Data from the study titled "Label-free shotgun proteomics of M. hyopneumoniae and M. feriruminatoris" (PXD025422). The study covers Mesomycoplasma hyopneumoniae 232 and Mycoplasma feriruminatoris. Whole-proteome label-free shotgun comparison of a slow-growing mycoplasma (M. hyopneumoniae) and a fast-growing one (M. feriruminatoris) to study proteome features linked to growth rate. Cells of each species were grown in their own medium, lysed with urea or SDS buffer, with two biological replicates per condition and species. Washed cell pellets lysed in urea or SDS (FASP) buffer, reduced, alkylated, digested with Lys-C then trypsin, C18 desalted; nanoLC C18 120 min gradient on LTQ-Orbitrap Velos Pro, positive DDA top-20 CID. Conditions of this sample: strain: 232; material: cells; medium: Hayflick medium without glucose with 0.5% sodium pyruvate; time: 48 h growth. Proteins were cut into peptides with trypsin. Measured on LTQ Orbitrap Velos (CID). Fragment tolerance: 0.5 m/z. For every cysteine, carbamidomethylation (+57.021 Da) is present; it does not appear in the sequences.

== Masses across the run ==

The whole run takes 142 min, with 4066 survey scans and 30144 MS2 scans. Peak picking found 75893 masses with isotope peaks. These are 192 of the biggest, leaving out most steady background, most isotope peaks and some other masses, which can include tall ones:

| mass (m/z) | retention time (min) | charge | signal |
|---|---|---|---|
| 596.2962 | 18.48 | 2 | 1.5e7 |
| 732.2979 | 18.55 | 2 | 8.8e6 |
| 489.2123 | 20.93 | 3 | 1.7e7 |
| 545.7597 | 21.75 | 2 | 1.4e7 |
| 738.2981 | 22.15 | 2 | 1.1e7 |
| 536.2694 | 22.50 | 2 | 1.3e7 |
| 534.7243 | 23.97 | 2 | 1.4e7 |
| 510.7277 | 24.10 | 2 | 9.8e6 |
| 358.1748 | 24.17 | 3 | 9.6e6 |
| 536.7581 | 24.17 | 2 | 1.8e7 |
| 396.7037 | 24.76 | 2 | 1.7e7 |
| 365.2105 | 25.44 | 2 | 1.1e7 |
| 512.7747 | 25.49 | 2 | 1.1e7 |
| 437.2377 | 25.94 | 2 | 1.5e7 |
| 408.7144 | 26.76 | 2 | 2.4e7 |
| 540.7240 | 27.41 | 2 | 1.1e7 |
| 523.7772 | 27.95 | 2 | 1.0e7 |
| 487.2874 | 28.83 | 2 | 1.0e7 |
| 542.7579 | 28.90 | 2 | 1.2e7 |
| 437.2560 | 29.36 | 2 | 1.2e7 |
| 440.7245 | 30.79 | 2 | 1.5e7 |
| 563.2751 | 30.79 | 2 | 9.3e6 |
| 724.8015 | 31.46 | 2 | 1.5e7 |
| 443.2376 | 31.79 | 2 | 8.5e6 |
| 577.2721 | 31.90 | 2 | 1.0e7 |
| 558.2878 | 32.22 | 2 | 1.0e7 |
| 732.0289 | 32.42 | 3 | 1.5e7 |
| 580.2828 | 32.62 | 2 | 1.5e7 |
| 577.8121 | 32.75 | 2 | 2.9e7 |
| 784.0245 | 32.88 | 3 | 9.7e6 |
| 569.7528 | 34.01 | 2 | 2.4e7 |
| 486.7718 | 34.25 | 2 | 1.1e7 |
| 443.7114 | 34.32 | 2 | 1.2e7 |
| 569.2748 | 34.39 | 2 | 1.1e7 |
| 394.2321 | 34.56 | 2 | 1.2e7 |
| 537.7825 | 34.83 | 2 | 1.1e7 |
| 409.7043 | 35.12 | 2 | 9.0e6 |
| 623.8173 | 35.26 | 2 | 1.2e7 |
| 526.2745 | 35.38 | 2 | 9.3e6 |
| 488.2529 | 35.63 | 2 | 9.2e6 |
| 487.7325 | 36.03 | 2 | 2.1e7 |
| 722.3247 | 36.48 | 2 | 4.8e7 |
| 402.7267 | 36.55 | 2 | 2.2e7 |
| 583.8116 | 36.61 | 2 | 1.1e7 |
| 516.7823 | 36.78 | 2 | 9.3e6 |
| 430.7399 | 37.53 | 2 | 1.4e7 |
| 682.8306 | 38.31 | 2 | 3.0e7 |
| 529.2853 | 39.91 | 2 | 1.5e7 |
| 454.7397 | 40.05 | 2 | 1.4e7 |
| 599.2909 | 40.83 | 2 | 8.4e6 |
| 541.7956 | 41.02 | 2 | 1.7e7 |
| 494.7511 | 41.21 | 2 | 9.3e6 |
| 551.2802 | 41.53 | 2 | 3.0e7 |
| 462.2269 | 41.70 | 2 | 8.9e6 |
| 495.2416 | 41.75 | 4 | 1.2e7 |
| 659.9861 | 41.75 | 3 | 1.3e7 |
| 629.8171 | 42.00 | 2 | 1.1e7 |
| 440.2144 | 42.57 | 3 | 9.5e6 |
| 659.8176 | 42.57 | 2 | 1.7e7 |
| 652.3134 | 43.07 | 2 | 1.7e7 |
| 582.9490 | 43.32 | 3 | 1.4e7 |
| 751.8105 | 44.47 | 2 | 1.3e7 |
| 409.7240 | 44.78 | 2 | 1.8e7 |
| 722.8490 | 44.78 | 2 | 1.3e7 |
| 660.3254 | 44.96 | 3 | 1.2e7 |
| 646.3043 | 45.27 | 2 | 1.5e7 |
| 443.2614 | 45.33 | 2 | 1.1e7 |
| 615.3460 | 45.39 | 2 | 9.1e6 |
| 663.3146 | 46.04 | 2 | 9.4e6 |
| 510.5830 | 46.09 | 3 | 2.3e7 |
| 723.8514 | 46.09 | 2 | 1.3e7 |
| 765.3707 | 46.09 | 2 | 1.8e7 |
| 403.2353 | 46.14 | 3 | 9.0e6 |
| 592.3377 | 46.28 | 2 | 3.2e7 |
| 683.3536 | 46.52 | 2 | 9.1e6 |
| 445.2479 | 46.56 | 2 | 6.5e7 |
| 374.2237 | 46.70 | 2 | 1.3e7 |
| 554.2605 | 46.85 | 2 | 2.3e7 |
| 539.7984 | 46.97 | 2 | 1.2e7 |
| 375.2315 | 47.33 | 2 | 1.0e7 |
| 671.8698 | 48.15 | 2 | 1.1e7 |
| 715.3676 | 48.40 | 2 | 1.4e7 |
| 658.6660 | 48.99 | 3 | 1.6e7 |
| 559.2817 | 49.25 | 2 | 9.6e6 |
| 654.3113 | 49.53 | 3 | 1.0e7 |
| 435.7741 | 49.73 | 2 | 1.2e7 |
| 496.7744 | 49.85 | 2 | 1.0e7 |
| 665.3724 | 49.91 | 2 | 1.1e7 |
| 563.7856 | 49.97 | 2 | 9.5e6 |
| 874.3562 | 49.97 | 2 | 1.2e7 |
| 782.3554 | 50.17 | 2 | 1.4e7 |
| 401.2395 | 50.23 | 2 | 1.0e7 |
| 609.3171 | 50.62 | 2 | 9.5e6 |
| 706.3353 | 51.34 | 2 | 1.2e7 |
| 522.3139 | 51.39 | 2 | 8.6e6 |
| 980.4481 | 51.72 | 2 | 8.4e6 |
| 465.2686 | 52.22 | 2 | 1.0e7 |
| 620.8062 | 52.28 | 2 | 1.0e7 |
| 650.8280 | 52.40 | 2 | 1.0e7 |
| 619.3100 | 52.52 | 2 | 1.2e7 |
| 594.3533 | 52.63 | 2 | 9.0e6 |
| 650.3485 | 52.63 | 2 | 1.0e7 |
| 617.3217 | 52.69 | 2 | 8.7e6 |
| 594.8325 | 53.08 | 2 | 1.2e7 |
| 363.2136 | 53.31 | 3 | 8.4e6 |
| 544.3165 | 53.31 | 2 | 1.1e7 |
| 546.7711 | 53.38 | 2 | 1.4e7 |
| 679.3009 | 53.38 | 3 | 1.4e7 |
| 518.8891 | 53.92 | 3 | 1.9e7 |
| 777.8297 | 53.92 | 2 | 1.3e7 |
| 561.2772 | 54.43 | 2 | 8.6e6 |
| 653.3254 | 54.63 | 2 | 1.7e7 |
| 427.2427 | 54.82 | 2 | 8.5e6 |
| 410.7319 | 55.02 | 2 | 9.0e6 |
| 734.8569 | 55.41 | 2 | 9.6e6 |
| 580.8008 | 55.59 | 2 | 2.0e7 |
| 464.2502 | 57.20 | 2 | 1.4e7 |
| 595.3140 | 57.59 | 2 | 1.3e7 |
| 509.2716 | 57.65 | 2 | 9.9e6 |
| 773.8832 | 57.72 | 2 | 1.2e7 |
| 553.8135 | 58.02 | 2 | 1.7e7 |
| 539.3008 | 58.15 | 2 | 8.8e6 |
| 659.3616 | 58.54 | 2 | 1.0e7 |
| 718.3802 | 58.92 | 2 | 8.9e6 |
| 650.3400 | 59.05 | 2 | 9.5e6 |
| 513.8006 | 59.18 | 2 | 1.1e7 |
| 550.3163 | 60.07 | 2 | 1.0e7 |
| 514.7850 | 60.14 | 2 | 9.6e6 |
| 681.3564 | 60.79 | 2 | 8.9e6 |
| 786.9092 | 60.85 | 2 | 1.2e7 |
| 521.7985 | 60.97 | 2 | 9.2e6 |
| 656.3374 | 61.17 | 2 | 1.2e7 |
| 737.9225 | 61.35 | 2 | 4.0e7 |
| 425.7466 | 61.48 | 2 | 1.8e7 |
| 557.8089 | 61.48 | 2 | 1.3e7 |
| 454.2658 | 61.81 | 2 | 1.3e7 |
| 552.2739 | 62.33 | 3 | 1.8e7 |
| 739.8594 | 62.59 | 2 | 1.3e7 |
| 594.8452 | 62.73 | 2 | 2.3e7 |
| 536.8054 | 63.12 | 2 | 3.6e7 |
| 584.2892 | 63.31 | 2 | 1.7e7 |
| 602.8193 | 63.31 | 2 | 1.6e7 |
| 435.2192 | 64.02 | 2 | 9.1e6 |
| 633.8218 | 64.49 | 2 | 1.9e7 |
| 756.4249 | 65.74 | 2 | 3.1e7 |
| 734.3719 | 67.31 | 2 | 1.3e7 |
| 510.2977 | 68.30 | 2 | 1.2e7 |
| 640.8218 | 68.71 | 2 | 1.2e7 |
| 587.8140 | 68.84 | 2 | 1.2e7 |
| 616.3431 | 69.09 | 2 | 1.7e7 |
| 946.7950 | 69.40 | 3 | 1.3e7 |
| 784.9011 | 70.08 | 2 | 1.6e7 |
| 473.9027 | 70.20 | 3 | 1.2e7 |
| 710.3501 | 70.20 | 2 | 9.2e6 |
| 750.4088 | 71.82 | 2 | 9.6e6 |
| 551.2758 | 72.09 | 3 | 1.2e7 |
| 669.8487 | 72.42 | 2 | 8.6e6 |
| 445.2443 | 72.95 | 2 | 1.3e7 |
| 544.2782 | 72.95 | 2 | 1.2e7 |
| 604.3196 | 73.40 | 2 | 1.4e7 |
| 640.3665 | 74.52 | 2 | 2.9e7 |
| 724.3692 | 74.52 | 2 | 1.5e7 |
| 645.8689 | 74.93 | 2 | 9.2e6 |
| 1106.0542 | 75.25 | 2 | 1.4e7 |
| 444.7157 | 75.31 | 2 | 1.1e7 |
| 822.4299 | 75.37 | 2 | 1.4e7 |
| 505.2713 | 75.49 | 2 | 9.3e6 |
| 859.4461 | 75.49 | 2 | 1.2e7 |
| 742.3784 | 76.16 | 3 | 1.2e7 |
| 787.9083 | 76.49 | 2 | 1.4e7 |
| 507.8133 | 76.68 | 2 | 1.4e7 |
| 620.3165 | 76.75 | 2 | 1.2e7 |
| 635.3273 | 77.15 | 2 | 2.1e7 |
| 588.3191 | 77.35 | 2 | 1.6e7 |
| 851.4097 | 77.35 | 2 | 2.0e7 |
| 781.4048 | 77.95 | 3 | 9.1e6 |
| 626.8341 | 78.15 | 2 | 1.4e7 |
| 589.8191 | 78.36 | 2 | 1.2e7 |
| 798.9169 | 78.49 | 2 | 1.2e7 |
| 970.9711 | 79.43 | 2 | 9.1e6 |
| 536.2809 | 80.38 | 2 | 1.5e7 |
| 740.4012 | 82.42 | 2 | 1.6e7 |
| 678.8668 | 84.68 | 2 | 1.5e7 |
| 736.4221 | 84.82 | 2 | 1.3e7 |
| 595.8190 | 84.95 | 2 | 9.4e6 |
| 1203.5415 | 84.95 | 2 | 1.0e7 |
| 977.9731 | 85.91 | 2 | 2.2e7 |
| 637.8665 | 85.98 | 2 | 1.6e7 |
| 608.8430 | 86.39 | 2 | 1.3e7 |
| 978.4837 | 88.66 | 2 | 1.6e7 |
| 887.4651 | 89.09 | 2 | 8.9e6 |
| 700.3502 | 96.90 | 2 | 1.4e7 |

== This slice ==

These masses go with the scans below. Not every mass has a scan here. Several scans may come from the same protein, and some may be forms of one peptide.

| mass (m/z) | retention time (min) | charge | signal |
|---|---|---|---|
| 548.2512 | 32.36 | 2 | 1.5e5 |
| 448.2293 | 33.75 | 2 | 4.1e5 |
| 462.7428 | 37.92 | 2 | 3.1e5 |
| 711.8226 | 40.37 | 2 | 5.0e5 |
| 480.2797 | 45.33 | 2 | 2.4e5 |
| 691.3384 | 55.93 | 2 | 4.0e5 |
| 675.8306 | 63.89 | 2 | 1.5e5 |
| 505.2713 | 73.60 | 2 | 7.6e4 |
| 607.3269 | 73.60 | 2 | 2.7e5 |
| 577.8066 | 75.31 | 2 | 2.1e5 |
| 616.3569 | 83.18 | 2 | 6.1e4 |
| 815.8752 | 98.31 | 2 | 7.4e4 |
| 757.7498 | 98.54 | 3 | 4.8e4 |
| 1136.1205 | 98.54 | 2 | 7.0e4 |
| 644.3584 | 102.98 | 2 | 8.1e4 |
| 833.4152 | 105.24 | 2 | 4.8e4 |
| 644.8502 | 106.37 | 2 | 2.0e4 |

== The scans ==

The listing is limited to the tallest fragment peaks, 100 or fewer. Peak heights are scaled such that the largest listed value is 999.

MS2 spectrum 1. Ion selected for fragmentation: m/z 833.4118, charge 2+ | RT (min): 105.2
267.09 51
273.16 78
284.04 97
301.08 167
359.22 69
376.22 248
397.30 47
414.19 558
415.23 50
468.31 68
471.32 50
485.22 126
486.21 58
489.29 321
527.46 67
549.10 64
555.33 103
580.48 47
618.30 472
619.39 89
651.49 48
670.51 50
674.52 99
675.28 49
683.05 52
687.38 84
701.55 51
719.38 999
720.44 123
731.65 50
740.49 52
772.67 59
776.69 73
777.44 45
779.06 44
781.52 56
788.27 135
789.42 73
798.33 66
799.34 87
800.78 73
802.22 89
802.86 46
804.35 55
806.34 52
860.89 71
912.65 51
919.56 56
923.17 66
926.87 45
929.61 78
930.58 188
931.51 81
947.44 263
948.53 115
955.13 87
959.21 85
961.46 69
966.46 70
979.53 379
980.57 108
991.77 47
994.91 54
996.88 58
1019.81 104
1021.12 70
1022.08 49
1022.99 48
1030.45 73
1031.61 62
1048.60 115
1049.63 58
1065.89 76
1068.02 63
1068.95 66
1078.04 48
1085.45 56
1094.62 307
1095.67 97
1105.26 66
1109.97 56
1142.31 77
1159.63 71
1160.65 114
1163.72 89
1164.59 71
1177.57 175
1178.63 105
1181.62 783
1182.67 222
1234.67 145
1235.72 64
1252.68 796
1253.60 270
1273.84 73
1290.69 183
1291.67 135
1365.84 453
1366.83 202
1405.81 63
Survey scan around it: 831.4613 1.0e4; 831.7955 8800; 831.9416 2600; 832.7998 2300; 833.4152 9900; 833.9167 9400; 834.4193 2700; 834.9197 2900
Assignment: NWLASDFLTEINSR [high, 99%]
Interpreted peaks: 376.22: y3+, 489.29: y4+, 618.30: y5+, 719.38: y6+, 979.53: y8+, 1094.62: y9+, 1181.62: y10+, 1252.68: y11+, 1365.84: y12+, 301.08: b2+, 414.19: b3+, 485.22: b4+, 687.38: b6+, 947.44: b8+, 1048.60: b9+, 1177.57: b10+, 1290.69: b11+, 359.22: y3-NH3+, 471.32: y4-H2O+, 961.46: y8-H2O+, 1234.67: y11-H2O+, 674.52: y12-H2O++, 284.04: b2-NH3+, 397.30: b3-NH3+, 468.31: b4-NH3+, 555.33: b5-NH3+, 1030.45: b9-H2O+, 1159.63: b10-H2O+, 273.16: a2+, 415.23: b3+ isotope, 619.39: y5+ isotope, 720.44: y6+ isotope, 948.53: b8+ isotope, 980.57: y8+ isotope, 1049.63: b9+ isotope, 1095.67: y9+ isotope, 1178.63: b10+ isotope, 1182.67: y10+ isotope, 1235.72: y11-H2O+ isotope, 1253.60: y11+ isotope, 1291.67: b11+ isotope, 1366.83: y12+ isotope

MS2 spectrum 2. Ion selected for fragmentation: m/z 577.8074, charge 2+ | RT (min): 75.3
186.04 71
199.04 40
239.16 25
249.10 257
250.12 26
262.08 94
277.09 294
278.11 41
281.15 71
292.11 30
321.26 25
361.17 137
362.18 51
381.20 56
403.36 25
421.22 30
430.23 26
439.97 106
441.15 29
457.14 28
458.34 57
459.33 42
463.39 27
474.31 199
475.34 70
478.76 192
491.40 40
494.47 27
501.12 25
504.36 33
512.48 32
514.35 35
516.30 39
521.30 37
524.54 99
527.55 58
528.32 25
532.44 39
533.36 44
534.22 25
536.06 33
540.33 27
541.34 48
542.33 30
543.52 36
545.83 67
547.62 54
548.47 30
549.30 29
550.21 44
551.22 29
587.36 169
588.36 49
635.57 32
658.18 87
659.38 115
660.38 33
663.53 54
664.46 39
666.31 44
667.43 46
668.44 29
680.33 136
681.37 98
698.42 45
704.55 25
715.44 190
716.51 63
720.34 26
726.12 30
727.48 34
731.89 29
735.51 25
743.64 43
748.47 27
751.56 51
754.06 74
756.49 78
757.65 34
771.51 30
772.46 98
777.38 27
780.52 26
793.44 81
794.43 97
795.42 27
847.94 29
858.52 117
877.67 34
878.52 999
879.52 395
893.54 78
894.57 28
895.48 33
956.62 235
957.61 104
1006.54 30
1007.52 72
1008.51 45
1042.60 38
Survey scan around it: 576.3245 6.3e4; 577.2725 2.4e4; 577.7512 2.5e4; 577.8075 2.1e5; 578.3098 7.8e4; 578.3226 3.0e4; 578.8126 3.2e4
Assignment: FEYQLLVDK [high, 99%]
Interpreted peaks: 262.08: y2+, 361.17: y3+, 474.31: y4+, 587.36: y5+, 715.44: y6+, 878.52: y7+, 439.97: y7++, 1007.52: y8+, 277.09: b2+, 681.37: b5+, 794.43: b6+, 893.54: b7+, 698.42: y6-NH3+, 550.21: b4-H2O+, 777.38: b6-NH3+, 249.10: a2+, 475.34: y4+ isotope, 588.36: y5+ isotope, 716.51: y6+ isotope, 795.42: b6+ isotope, 879.52: y7+ isotope, 894.57: b7+ isotope

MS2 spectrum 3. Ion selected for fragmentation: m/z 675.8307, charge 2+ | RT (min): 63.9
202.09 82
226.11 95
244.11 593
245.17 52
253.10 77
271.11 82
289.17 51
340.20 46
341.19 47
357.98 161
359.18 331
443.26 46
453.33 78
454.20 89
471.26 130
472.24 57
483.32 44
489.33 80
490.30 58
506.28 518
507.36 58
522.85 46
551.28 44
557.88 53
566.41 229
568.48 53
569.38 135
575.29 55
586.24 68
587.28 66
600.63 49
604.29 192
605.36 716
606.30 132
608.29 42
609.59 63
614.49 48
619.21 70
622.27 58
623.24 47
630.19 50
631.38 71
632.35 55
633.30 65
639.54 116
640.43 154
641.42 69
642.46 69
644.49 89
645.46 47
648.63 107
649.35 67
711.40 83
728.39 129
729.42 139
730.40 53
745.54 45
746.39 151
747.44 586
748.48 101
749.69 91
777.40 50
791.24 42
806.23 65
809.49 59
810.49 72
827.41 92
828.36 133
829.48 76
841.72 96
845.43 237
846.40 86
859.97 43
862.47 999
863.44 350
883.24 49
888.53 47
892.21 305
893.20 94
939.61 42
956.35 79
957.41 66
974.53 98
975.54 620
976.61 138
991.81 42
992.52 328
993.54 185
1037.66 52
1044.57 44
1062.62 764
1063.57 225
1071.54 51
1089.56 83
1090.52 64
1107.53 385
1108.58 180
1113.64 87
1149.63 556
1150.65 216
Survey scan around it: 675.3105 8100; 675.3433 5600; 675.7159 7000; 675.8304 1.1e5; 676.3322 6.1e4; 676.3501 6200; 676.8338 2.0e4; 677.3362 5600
Assignment: NSSSLDAAVFDPK [high, 99%]
Interpreted peaks: 244.11: y2+, 359.18: y3+, 506.28: y4+, 605.36: y5+, 747.44: y7+, 862.47: y8+, 975.54: y9+, 1062.62: y10+, 1149.63: y11+, 575.29: y11++, 202.09: b2+, 289.17: b3+, 604.29: b6+, 746.39: b8+, 845.43: b9+, 992.52: b10+, 1107.53: b11+, 226.11: y2-H2O+, 341.19: y3-H2O+, 1044.57: y10-H2O+, 271.11: b3-H2O+, 471.26: b5-H2O+, 586.24: b6-H2O+, 728.39: b8-H2O+, 827.41: b9-H2O+, 828.36: b9-NH3+, 974.53: b10-H2O+, 1089.56: b11-H2O+, 729.42: y7-H2O+ or b8-NH3+, 507.36: y4+ isotope, 606.30: y5+ isotope, 748.48: y7+ isotope, 829.48: b9-NH3+ isotope, 846.40: b9+ isotope, 863.44: y8+ isotope, 976.61: y9+ isotope, 993.54: b10+ isotope, 1063.57: y10+ isotope, 1108.58: b11+ isotope, 1150.65: y11+ isotope

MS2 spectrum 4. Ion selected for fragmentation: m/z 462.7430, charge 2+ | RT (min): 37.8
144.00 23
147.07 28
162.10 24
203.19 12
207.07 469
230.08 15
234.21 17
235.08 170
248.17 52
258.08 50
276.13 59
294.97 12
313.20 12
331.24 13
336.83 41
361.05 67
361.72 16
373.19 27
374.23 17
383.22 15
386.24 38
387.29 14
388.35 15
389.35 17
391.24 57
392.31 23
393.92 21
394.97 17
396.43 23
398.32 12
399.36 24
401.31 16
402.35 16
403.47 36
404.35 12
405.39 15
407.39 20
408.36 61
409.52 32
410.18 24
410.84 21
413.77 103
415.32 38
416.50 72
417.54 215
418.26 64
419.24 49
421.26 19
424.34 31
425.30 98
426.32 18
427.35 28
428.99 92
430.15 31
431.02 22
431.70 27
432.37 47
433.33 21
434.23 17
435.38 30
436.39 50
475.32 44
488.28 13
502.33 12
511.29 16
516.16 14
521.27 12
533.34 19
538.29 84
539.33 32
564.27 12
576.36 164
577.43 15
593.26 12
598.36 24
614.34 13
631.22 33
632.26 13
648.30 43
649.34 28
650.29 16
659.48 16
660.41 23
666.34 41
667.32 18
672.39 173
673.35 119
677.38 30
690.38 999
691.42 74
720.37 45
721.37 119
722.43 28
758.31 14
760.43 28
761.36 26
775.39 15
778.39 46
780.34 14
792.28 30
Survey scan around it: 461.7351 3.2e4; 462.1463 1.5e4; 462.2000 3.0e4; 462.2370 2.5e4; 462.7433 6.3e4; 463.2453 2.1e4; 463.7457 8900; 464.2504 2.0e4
Assignment: SFNTNITK [high, 99%]
Interpreted peaks: 147.07: y1+, 248.17: y2+, 475.32: y4+, 576.36: y5+, 690.38: y6+, 235.08: b2+, 677.38: b6+, 778.39: b7+, 672.39: y6-H2O+, 760.43: b7-H2O+, 207.07: a2+, 577.43: y5+ isotope, 691.42: y6+ isotope

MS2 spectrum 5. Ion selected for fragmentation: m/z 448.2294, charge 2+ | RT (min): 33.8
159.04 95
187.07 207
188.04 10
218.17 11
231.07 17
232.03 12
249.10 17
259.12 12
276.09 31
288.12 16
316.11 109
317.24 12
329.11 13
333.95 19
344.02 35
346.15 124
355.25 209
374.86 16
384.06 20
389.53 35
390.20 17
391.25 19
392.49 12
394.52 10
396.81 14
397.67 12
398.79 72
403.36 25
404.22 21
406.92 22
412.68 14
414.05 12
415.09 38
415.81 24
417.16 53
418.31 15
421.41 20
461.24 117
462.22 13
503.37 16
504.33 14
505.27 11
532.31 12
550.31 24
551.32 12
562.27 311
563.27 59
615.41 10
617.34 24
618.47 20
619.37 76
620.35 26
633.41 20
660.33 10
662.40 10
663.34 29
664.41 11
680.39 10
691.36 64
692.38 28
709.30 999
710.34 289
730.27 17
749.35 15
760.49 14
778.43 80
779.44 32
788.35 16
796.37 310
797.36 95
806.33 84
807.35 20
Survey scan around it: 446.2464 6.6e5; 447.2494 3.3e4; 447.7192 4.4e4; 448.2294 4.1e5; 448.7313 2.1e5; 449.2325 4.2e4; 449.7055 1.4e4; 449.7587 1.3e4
Assignment: VSFTDQAK [high, 98%]
Interpreted peaks: 346.15: y3+, 461.24: y4+, 562.27: y5+, 709.30: y6+, 355.25: y6++, 796.37: y7+, 398.79: y7++, 187.07: b2+, 550.31: b5+, 691.36: y6-H2O+, 778.43: y7-H2O+, 316.11: b3-H2O+, 417.16: b4-H2O+, 159.04: a2+, 418.31: b4-H2O+ isotope, 462.22: y4+ isotope, 551.32: b5+ isotope, 563.27: y5+ isotope, 710.34: y6+ isotope, 779.44: y7-H2O+ isotope, 797.36: y7+ isotope

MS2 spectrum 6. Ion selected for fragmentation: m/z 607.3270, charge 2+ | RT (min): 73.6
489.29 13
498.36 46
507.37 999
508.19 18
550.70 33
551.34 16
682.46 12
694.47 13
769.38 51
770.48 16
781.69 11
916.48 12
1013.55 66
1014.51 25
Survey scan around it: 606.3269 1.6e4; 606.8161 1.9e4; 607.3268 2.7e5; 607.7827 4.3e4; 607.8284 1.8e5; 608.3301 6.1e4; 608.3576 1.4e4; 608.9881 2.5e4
Assignment: ISPFSTYASLK [high, 99%]
Interpreted peaks: 769.38: y7+, 1013.55: y9+, 507.37: y9++, 550.70: y10++, 498.36: y9-H2O++, 770.48: y7+ isotope, 1014.51: y9+ isotope

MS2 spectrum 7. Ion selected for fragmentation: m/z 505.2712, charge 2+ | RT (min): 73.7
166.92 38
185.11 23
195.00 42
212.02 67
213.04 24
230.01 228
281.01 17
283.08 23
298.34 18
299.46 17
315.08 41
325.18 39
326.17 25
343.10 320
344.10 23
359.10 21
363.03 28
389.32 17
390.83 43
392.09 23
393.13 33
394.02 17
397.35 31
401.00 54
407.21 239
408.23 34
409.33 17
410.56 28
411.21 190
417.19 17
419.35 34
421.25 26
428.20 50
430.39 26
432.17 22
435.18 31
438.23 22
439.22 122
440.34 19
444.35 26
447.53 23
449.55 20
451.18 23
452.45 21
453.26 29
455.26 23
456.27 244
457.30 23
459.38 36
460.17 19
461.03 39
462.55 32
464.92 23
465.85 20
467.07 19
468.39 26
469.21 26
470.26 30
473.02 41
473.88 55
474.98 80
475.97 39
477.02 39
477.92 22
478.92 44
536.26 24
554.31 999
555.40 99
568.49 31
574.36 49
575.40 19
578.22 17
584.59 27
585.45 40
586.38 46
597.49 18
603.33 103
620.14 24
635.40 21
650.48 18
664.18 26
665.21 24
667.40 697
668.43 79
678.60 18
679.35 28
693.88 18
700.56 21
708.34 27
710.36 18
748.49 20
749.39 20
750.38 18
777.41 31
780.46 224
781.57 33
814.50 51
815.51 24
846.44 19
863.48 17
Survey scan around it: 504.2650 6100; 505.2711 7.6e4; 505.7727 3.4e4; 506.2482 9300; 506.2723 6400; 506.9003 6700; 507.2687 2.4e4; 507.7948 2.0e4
Assignment: DNLIFPYK [high, 99%]
Interpreted peaks: 407.21: y3+, 554.31: y4+, 667.40: y5+, 780.46: y6+, 230.01: b2+, 343.10: b3+, 456.27: b4+, 603.33: b5+, 212.02: b2-H2O+, 325.18: b3-H2O+, 438.23: b4-H2O+, 439.22: b4-NH3+, 586.38: b5-NH3+, 408.23: y3+ isotope, 440.34: b4-NH3+ isotope, 457.30: b4+ isotope, 555.40: y4+ isotope, 668.43: y5+ isotope, 781.57: y6+ isotope

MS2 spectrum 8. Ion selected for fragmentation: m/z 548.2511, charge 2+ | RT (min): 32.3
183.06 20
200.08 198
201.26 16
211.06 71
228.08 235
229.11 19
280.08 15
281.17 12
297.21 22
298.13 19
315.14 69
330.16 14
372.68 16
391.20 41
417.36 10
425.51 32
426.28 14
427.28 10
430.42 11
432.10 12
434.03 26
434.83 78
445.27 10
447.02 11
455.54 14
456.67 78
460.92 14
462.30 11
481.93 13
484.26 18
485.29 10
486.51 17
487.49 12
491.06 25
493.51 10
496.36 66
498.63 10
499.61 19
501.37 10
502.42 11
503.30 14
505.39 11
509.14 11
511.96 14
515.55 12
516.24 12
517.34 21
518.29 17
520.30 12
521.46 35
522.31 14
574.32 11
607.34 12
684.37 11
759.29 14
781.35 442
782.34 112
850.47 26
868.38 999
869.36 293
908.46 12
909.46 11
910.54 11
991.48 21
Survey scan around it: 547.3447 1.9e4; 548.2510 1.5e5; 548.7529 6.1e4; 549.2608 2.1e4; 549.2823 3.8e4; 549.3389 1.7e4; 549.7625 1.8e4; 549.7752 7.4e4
Assignment: NISPYSN[Deamidated]GDK [fairly high, 90%]
Interpreted peaks: 434.03: y4+, 781.35: y7+, 391.20: y7++, 868.38: y8+, 434.83: y8++, 228.08: b2+, 315.14: b3+, 850.47: y8-H2O+, 211.06: b2-NH3+, 297.21: b3-H2O+, 200.08: a2+, 782.34: y7+ isotope, 869.36: y8+ isotope

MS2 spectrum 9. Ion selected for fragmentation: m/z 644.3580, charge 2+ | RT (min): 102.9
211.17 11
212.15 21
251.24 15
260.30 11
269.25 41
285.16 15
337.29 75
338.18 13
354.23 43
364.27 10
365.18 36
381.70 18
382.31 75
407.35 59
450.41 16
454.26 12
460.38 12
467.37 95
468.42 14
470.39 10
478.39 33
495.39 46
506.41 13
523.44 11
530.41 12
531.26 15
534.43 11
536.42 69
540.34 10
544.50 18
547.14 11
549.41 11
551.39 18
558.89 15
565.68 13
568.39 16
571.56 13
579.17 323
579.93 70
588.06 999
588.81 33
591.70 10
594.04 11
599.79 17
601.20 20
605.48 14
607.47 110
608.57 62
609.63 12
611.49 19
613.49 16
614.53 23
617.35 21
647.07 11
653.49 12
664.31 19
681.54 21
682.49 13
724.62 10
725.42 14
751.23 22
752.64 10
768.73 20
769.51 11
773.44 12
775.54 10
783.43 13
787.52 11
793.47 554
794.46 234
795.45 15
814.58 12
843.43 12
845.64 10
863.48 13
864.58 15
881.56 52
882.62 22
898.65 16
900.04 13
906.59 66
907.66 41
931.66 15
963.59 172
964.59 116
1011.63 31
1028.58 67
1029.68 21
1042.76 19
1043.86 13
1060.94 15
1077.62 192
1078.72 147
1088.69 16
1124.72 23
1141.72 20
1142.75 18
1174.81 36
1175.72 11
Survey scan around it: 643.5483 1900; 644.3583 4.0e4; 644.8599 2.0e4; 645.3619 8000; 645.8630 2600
Assignment: LPNGIWAEFLK [high, 99%]
Interpreted peaks: 407.35: y3+, 536.42: y4+, 607.47: y5+, 793.47: y6+, 906.59: y7+, 963.59: y8+, 1077.62: y9+, 1174.81: y10+, 588.06: y10++, 382.31: b4+, 495.39: b5+, 681.54: b6+, 881.56: b8+, 1028.58: b9+, 579.17: y10-H2O++, 365.18: b4-NH3+, 478.39: b5-NH3+, 1011.63: b9-NH3+, 1124.72: b10-NH3+, 354.23: a4+, 467.37: a5+, 794.46: y6+ isotope, 882.62: b8+ isotope, 907.66: y7+ isotope, 964.59: y8+ isotope, 1029.68: b9+ isotope, 1078.72: y9+ isotope, 1175.72: y10+ isotope

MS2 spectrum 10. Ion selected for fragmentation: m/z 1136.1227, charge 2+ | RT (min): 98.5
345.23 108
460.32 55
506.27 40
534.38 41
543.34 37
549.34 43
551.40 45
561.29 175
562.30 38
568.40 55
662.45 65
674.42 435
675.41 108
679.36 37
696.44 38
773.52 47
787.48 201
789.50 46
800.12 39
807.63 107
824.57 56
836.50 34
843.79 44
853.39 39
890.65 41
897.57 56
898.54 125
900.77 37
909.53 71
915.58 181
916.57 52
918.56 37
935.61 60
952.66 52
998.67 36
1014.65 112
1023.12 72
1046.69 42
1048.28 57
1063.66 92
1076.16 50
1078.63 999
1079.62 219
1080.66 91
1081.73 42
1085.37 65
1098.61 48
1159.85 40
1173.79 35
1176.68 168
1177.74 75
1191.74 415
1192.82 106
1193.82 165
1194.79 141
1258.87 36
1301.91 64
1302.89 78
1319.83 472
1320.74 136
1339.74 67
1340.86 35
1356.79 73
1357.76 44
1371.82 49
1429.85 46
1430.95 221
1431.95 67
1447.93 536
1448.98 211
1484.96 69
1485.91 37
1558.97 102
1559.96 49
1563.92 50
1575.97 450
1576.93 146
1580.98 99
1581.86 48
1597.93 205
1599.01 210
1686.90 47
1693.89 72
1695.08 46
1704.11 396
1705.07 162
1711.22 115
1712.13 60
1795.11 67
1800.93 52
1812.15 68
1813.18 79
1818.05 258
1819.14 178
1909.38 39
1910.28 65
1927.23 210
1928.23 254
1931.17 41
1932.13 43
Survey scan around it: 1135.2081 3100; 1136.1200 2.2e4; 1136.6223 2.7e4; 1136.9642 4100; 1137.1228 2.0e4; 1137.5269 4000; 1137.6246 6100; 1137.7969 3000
Assignment: LLNLNQQQQIYQILTDPTK [high, 99%]
Interpreted peaks: 345.23: y3+, 460.32: y4+, 561.29: y5+, 674.42: y6+, 787.48: y7+, 915.58: y8+, 1078.63: y9+, 1191.74: y10+, 1319.83: y11+, 1447.93: y12+, 1575.97: y13+, 1704.11: y14+, 1818.05: y15+, 909.53: y15++, 1931.17: y16+, 1023.12: y17++, 568.40: b5+, 696.44: b6+, 824.57: b7+, 952.66: b8+, 1193.82: b10+, 1356.79: b11+, 1484.96: b12+, 1597.93: b13+, 1711.22: b14+, 1812.15: b15+, 1927.23: b16+, 543.34: y5-H2O+, 897.57: y8-H2O+, 898.54: y8-NH3+, 1173.79: y10-H2O+, 1429.85: y12-H2O+, 1558.97: y13-NH3+, 1686.90: y14-NH3+, 1800.93: y15-NH3+, 551.40: b5-NH3+, 807.63: b7-NH3+, 935.61: b8-NH3+, 1063.66: b9-NH3+, 1176.68: b10-NH3+, 1339.74: b11-NH3+, 1580.98: b13-NH3+, 1795.11: b15-NH3+, 562.30: y5+ isotope, 675.41: y6+ isotope, 916.57: y8+ isotope, 1079.62: y9+ isotope, 1177.74: b10-NH3+ isotope, 1192.82: y10+ isotope, 1194.79: b10+ isotope, 1320.74: y11+ isotope, 1340.86: b11-NH3+ isotope, 1357.76: b11+ isotope, 1448.98: y12+ isotope, 1485.91: b12+ isotope, 1559.96: y13-NH3+ isotope, 1576.93: y13+ isotope, 1581.86: b13-NH3+ isotope, 1599.01: b13+ isotope, 1705.07: y14+ isotope, 1712.13: b14+ isotope, 1813.18: b15+ isotope, 1819.14: y15+ isotope, 1928.23: b16+ isotope, 1932.13: y16+ isotope

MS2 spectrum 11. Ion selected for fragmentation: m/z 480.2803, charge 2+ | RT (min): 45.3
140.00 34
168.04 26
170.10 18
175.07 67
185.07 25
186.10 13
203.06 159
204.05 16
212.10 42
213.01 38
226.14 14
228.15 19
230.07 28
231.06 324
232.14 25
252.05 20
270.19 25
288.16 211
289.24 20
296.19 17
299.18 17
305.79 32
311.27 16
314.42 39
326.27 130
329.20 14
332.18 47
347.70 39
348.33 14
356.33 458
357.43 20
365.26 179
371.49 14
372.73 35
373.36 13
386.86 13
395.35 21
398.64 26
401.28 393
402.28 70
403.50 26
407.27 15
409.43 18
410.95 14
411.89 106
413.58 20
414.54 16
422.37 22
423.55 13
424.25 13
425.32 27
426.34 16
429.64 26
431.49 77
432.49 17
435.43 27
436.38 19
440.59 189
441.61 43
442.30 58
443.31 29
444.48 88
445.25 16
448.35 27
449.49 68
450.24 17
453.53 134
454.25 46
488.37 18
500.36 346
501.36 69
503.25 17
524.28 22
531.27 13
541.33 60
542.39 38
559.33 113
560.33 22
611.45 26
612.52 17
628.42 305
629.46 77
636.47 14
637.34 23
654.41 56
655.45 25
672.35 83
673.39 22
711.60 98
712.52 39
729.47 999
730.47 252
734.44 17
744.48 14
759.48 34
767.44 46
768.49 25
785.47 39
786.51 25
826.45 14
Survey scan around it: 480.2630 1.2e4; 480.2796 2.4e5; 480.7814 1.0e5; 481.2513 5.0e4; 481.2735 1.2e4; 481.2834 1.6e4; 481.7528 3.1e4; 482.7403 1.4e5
Assignment: TETQVLLR [high, 99%]
Interpreted peaks: 175.07: y1+, 288.16: y2+, 401.28: y3+, 500.36: y4+, 628.42: y5+, 729.47: y6+, 365.26: y6++, 231.06: b2+, 332.18: b3+, 559.33: b5+, 672.35: b6+, 785.47: b7+, 270.19: y2-H2O+, 356.33: y6-H2O++, 541.33: b5-H2O+, 654.41: b6-H2O+, 767.44: b7-H2O+, 203.06: a2+, 402.28: y3+ isotope, 501.36: y4+ isotope, 560.33: b5+ isotope, 629.46: y5+ isotope, 655.45: b6-H2O+ isotope, 673.39: b6+ isotope, 730.47: y6+ isotope, 786.51: b7+ isotope

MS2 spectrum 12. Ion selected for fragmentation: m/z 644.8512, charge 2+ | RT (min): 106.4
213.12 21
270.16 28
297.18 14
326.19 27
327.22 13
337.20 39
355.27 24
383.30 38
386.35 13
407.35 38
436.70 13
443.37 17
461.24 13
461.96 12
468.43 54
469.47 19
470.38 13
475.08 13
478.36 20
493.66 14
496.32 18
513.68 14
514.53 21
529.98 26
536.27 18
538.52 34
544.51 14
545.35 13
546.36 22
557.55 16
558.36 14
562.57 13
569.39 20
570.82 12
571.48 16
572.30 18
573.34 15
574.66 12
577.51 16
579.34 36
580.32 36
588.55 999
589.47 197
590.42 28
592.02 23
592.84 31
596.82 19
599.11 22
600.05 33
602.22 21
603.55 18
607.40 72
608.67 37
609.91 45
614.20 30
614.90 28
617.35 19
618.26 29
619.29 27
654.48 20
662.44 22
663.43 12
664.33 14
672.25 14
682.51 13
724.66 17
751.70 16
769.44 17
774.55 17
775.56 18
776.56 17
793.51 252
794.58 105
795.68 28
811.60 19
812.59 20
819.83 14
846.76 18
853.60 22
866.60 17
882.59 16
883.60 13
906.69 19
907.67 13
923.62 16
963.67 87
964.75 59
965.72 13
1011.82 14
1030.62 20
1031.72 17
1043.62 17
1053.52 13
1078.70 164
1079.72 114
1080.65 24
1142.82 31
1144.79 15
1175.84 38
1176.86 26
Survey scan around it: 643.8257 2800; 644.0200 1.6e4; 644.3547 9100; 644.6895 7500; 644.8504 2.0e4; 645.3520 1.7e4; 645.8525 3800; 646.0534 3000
Against scan 9, this peptide measures about 0.99 Da heavier. Recurring here: scan 9's y3+, y5+, y6+, y8+ and y10++.
Assignment: LPN[Deamidated]GIWAEFLK [high, 98%]
Interpreted peaks: 407.35: y3+, 607.40: y5+, 793.51: y6+, 963.67: y8+, 1078.70: y9+, 1175.84: y10+, 588.55: y10++, 326.19: b3+, 383.30: b4+, 1142.82: b10+, 478.36: b5-H2O+, 355.27: a4+, 468.43: a5+, 794.58: y6+ isotope, 964.75: y8+ isotope, 1079.72: y9+ isotope, 1176.86: y10+ isotope

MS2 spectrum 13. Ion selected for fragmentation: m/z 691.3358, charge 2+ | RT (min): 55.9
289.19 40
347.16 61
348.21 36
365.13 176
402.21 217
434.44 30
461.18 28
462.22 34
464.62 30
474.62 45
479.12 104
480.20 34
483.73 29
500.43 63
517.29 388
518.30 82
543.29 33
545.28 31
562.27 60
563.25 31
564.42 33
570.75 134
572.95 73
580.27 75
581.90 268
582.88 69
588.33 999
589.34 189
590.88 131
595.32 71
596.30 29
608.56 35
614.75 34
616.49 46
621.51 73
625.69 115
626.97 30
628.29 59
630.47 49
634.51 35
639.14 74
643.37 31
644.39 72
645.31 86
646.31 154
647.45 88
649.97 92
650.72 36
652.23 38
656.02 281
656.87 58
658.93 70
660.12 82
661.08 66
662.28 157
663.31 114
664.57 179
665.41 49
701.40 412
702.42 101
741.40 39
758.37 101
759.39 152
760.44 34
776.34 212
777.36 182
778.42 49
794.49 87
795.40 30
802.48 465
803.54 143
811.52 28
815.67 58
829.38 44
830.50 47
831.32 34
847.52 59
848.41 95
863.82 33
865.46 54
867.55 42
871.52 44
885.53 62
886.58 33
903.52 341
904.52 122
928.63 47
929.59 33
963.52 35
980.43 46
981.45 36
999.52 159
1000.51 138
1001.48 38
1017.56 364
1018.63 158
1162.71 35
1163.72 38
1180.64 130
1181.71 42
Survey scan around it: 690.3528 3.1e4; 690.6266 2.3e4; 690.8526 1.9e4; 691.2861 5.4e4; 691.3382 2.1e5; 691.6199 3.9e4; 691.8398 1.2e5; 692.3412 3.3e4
Assignment: NSYNTTIADLNR [high, 99%]
Interpreted peaks: 289.19: y2+, 402.21: y3+, 517.29: y4+, 588.33: y5+, 701.40: y6+, 802.48: y7+, 903.52: y8+, 1017.56: y9+, 1180.64: y10+, 590.88: y10++, 365.13: b3+, 479.12: b4+, 580.27: b5+, 794.49: b7+, 865.46: b8+, 980.43: b9+, 885.53: y8-H2O+, 999.52: y9-H2O+, 347.16: b3-H2O+, 461.18: b4-H2O+, 462.22: b4-NH3+, 562.27: b5-H2O+, 776.34: b7-H2O+, 848.41: b8-NH3+, 963.52: b9-NH3+, 480.20: b4+ isotope, 518.30: y4+ isotope, 589.34: y5+ isotope, 702.42: y6+ isotope, 795.40: b7+ isotope, 803.54: y7+ isotope, 904.52: y8+ isotope, 981.45: b9+ isotope, 1018.63: y9+ isotope, 1181.71: y10+ isotope

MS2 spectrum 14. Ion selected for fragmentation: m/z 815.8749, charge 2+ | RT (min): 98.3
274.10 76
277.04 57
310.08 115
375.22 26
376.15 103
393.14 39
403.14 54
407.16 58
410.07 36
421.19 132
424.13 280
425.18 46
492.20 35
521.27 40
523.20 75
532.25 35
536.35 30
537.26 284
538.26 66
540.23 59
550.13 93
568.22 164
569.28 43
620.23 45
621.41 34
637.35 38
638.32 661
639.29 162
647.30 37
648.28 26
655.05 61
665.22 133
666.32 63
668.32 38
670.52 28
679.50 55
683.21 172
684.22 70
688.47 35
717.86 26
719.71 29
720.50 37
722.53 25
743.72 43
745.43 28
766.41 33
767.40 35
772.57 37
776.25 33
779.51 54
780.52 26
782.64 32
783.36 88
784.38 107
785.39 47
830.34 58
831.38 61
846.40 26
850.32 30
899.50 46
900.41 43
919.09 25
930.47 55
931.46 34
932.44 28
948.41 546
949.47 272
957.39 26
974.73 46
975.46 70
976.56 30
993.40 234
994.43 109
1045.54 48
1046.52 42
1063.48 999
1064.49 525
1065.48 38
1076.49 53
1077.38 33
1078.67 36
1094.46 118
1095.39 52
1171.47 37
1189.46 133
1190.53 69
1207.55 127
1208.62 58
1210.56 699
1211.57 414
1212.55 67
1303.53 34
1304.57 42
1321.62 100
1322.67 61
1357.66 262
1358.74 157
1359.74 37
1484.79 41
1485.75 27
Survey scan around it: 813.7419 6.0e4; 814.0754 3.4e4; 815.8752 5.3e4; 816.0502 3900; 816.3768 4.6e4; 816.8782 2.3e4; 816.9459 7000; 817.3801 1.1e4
Assignment: SGEFFDFYTLNYK [high, 99%]
Interpreted peaks: 310.08: y2+, 424.13: y3+, 537.26: y4+, 638.32: y5+, 948.41: y7+, 1063.48: y8+, 532.25: y8++, 1210.56: y9+, 1357.66: y10+, 274.10: b3+, 421.19: b4+, 568.22: b5+, 683.21: b6+, 830.34: b7+, 993.40: b8+, 1094.46: b9+, 1207.55: b10+, 1321.62: b11+, 407.16: y3-NH3+, 783.36: y6-H2O+, 784.38: y6-NH3+, 930.47: y7-H2O+, 1045.54: y8-H2O+, 403.14: b4-H2O+, 550.13: b5-H2O+, 665.22: b6-H2O+, 975.46: b8-H2O+, 1076.49: b9-H2O+, 1189.46: b10-H2O+, 1303.53: b11-H2O+, 1304.57: b11-NH3+, 393.14: a4+, 540.23: a5+, 425.18: y3+ isotope, 538.26: y4+ isotope, 569.28: b5+ isotope, 639.29: y5+ isotope, 666.32: b6-H2O+ isotope, 684.22: b6+ isotope, 785.39: y6-NH3+ isotope, 949.47: y7+ isotope, 976.56: b8-H2O+ isotope, 994.43: b8+ isotope, 1064.49: y8+ isotope, 1077.38: b9-H2O+ isotope, 1095.39: b9+ isotope, 1190.53: b10-H2O+ isotope, 1208.62: b10+ isotope, 1211.57: y9+ isotope, 1322.67: b11+ isotope, 1358.74: y10+ isotope

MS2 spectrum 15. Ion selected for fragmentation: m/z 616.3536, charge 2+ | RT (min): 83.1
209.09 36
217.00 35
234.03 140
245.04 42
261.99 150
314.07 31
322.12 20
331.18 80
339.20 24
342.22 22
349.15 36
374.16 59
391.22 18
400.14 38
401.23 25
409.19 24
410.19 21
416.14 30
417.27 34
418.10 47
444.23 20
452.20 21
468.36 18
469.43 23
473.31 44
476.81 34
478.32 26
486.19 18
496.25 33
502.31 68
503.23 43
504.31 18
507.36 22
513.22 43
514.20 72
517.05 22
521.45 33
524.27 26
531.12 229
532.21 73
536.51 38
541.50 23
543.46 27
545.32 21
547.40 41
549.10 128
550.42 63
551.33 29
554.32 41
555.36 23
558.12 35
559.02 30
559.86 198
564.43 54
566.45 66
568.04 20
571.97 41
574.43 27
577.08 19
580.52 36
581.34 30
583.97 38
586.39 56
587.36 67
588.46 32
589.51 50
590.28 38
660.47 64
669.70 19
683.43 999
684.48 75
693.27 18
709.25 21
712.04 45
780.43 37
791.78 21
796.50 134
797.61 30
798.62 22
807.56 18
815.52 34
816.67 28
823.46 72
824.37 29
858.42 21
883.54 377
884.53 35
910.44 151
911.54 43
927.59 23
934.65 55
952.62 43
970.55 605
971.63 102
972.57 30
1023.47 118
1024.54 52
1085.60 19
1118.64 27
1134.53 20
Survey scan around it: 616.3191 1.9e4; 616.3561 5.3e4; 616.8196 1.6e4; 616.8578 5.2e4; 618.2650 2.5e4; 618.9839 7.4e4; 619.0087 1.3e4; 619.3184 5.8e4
Assignment: NFSSLPIVNLK [high, 99%]
Interpreted peaks: 374.16: y3+, 473.31: y4+, 586.39: y5+, 683.43: y6+, 796.50: y7+, 883.54: y8+, 970.55: y9+, 261.99: b2+, 349.15: b3+, 549.10: b5+, 858.42: b8+, 1085.60: b10+, 952.62: y9-H2O+, 245.04: b2-NH3+, 331.18: b3-H2O+, 418.10: b4-H2O+, 531.12: b5-H2O+, 234.03: a2+, 684.48: y6+ isotope, 797.61: y7+ isotope, 884.53: y8+ isotope, 971.63: y9+ isotope

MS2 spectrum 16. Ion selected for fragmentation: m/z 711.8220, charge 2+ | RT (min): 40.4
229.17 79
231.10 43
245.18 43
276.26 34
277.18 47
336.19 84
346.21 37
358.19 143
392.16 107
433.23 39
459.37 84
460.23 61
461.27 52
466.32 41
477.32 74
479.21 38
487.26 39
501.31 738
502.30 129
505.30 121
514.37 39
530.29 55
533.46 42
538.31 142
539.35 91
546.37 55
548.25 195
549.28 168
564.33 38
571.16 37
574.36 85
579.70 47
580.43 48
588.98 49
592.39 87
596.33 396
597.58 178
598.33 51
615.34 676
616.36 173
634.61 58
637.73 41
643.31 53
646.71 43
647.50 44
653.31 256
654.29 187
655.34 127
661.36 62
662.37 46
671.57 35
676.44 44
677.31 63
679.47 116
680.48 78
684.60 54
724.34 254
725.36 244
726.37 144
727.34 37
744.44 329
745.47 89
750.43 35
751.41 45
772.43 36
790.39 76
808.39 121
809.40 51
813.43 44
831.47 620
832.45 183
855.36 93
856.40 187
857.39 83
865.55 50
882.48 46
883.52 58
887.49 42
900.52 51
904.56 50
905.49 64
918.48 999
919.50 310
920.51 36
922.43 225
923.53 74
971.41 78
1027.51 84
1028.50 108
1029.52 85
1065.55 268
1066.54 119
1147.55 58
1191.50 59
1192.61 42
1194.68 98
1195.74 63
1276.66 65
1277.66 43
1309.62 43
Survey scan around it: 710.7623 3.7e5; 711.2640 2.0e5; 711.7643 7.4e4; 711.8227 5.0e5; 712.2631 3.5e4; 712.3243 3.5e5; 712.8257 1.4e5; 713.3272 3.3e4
Assignment: IDEFSSENPQEK [high, 99%]
Interpreted peaks: 276.26: y2+, 501.31: y4+, 615.34: y5+, 744.44: y6+, 831.47: y7+, 918.48: y8+, 1065.55: y9+, 1194.68: y10+, 1309.62: y11+, 229.17: b2+, 358.19: b3+, 505.30: b4+, 592.39: b5+, 679.47: b6+, 808.39: b7+, 922.43: b8+, 1147.55: b10+, 1276.66: b11+, 813.43: y7-H2O+, 900.52: y8-H2O+, 487.26: b4-H2O+, 574.36: b5-H2O+, 661.36: b6-H2O+, 790.39: b7-H2O+, 905.49: b8-NH3+, 477.32: a4+, 564.33: a5+, 502.30: y4+ isotope, 616.36: y5+ isotope, 745.47: y6+ isotope, 809.40: b7+ isotope, 832.45: y7+ isotope, 919.50: y8+ isotope, 923.53: b8+ isotope, 1066.54: y9+ isotope, 1195.74: y10+ isotope, 1277.66: b11+ isotope

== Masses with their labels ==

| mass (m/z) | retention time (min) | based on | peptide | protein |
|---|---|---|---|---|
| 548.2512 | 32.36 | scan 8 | NISPYSN[Deamidated]GDK | P95 |
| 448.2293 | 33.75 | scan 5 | VSFTDQAK | P95 |
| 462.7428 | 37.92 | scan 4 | SFNTNITK | P95 |
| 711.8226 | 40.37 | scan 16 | IDEFSSENPQEK | P95 |
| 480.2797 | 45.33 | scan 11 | TETQVLLR | P95 |
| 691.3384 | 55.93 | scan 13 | NSYNTTIADLNR | P95 |
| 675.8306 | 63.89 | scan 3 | NSSSLDAAVFDPK | P95 |
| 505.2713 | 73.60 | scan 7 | DNLIFPYK | P95 |
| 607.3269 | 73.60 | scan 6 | ISPFSTYASLK | P95 |
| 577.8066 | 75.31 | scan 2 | FEYQLLVDK | P95 |
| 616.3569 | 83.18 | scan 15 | NFSSLPIVNLK | P95 |
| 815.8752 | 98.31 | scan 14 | SGEFFDFYTLNYK | P95 |
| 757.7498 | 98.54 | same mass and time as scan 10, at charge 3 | LLNLNQQQQIYQILTDPTK | P95 |
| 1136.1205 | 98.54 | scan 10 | LLNLNQQQQIYQILTDPTK | P95 |
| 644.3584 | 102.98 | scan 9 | LPNGIWAEFLK | P95 |
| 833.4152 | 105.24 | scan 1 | NWLASDFLTEINSR | P95 |
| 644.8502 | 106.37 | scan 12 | LPN[Deamidated]GIWAEFLK | P95 |

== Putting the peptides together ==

- Scans 1, 2, 3, 4, 5, 6, 7, 8, 9, 10, 11, 12, 13, 14, 15 and 16: 15 peptides of P95 outer membrane protein (P95, Q601C2, Mesomycoplasma hyopneumoniae). These scans cover residues 49-60, 75-85, 97-109, 116-126, 183-192, 199-212, 245-252, 280-287, 293-300, 333-344, 404-412, 444-451, 455-478 and 505-523 of its 1144 residues.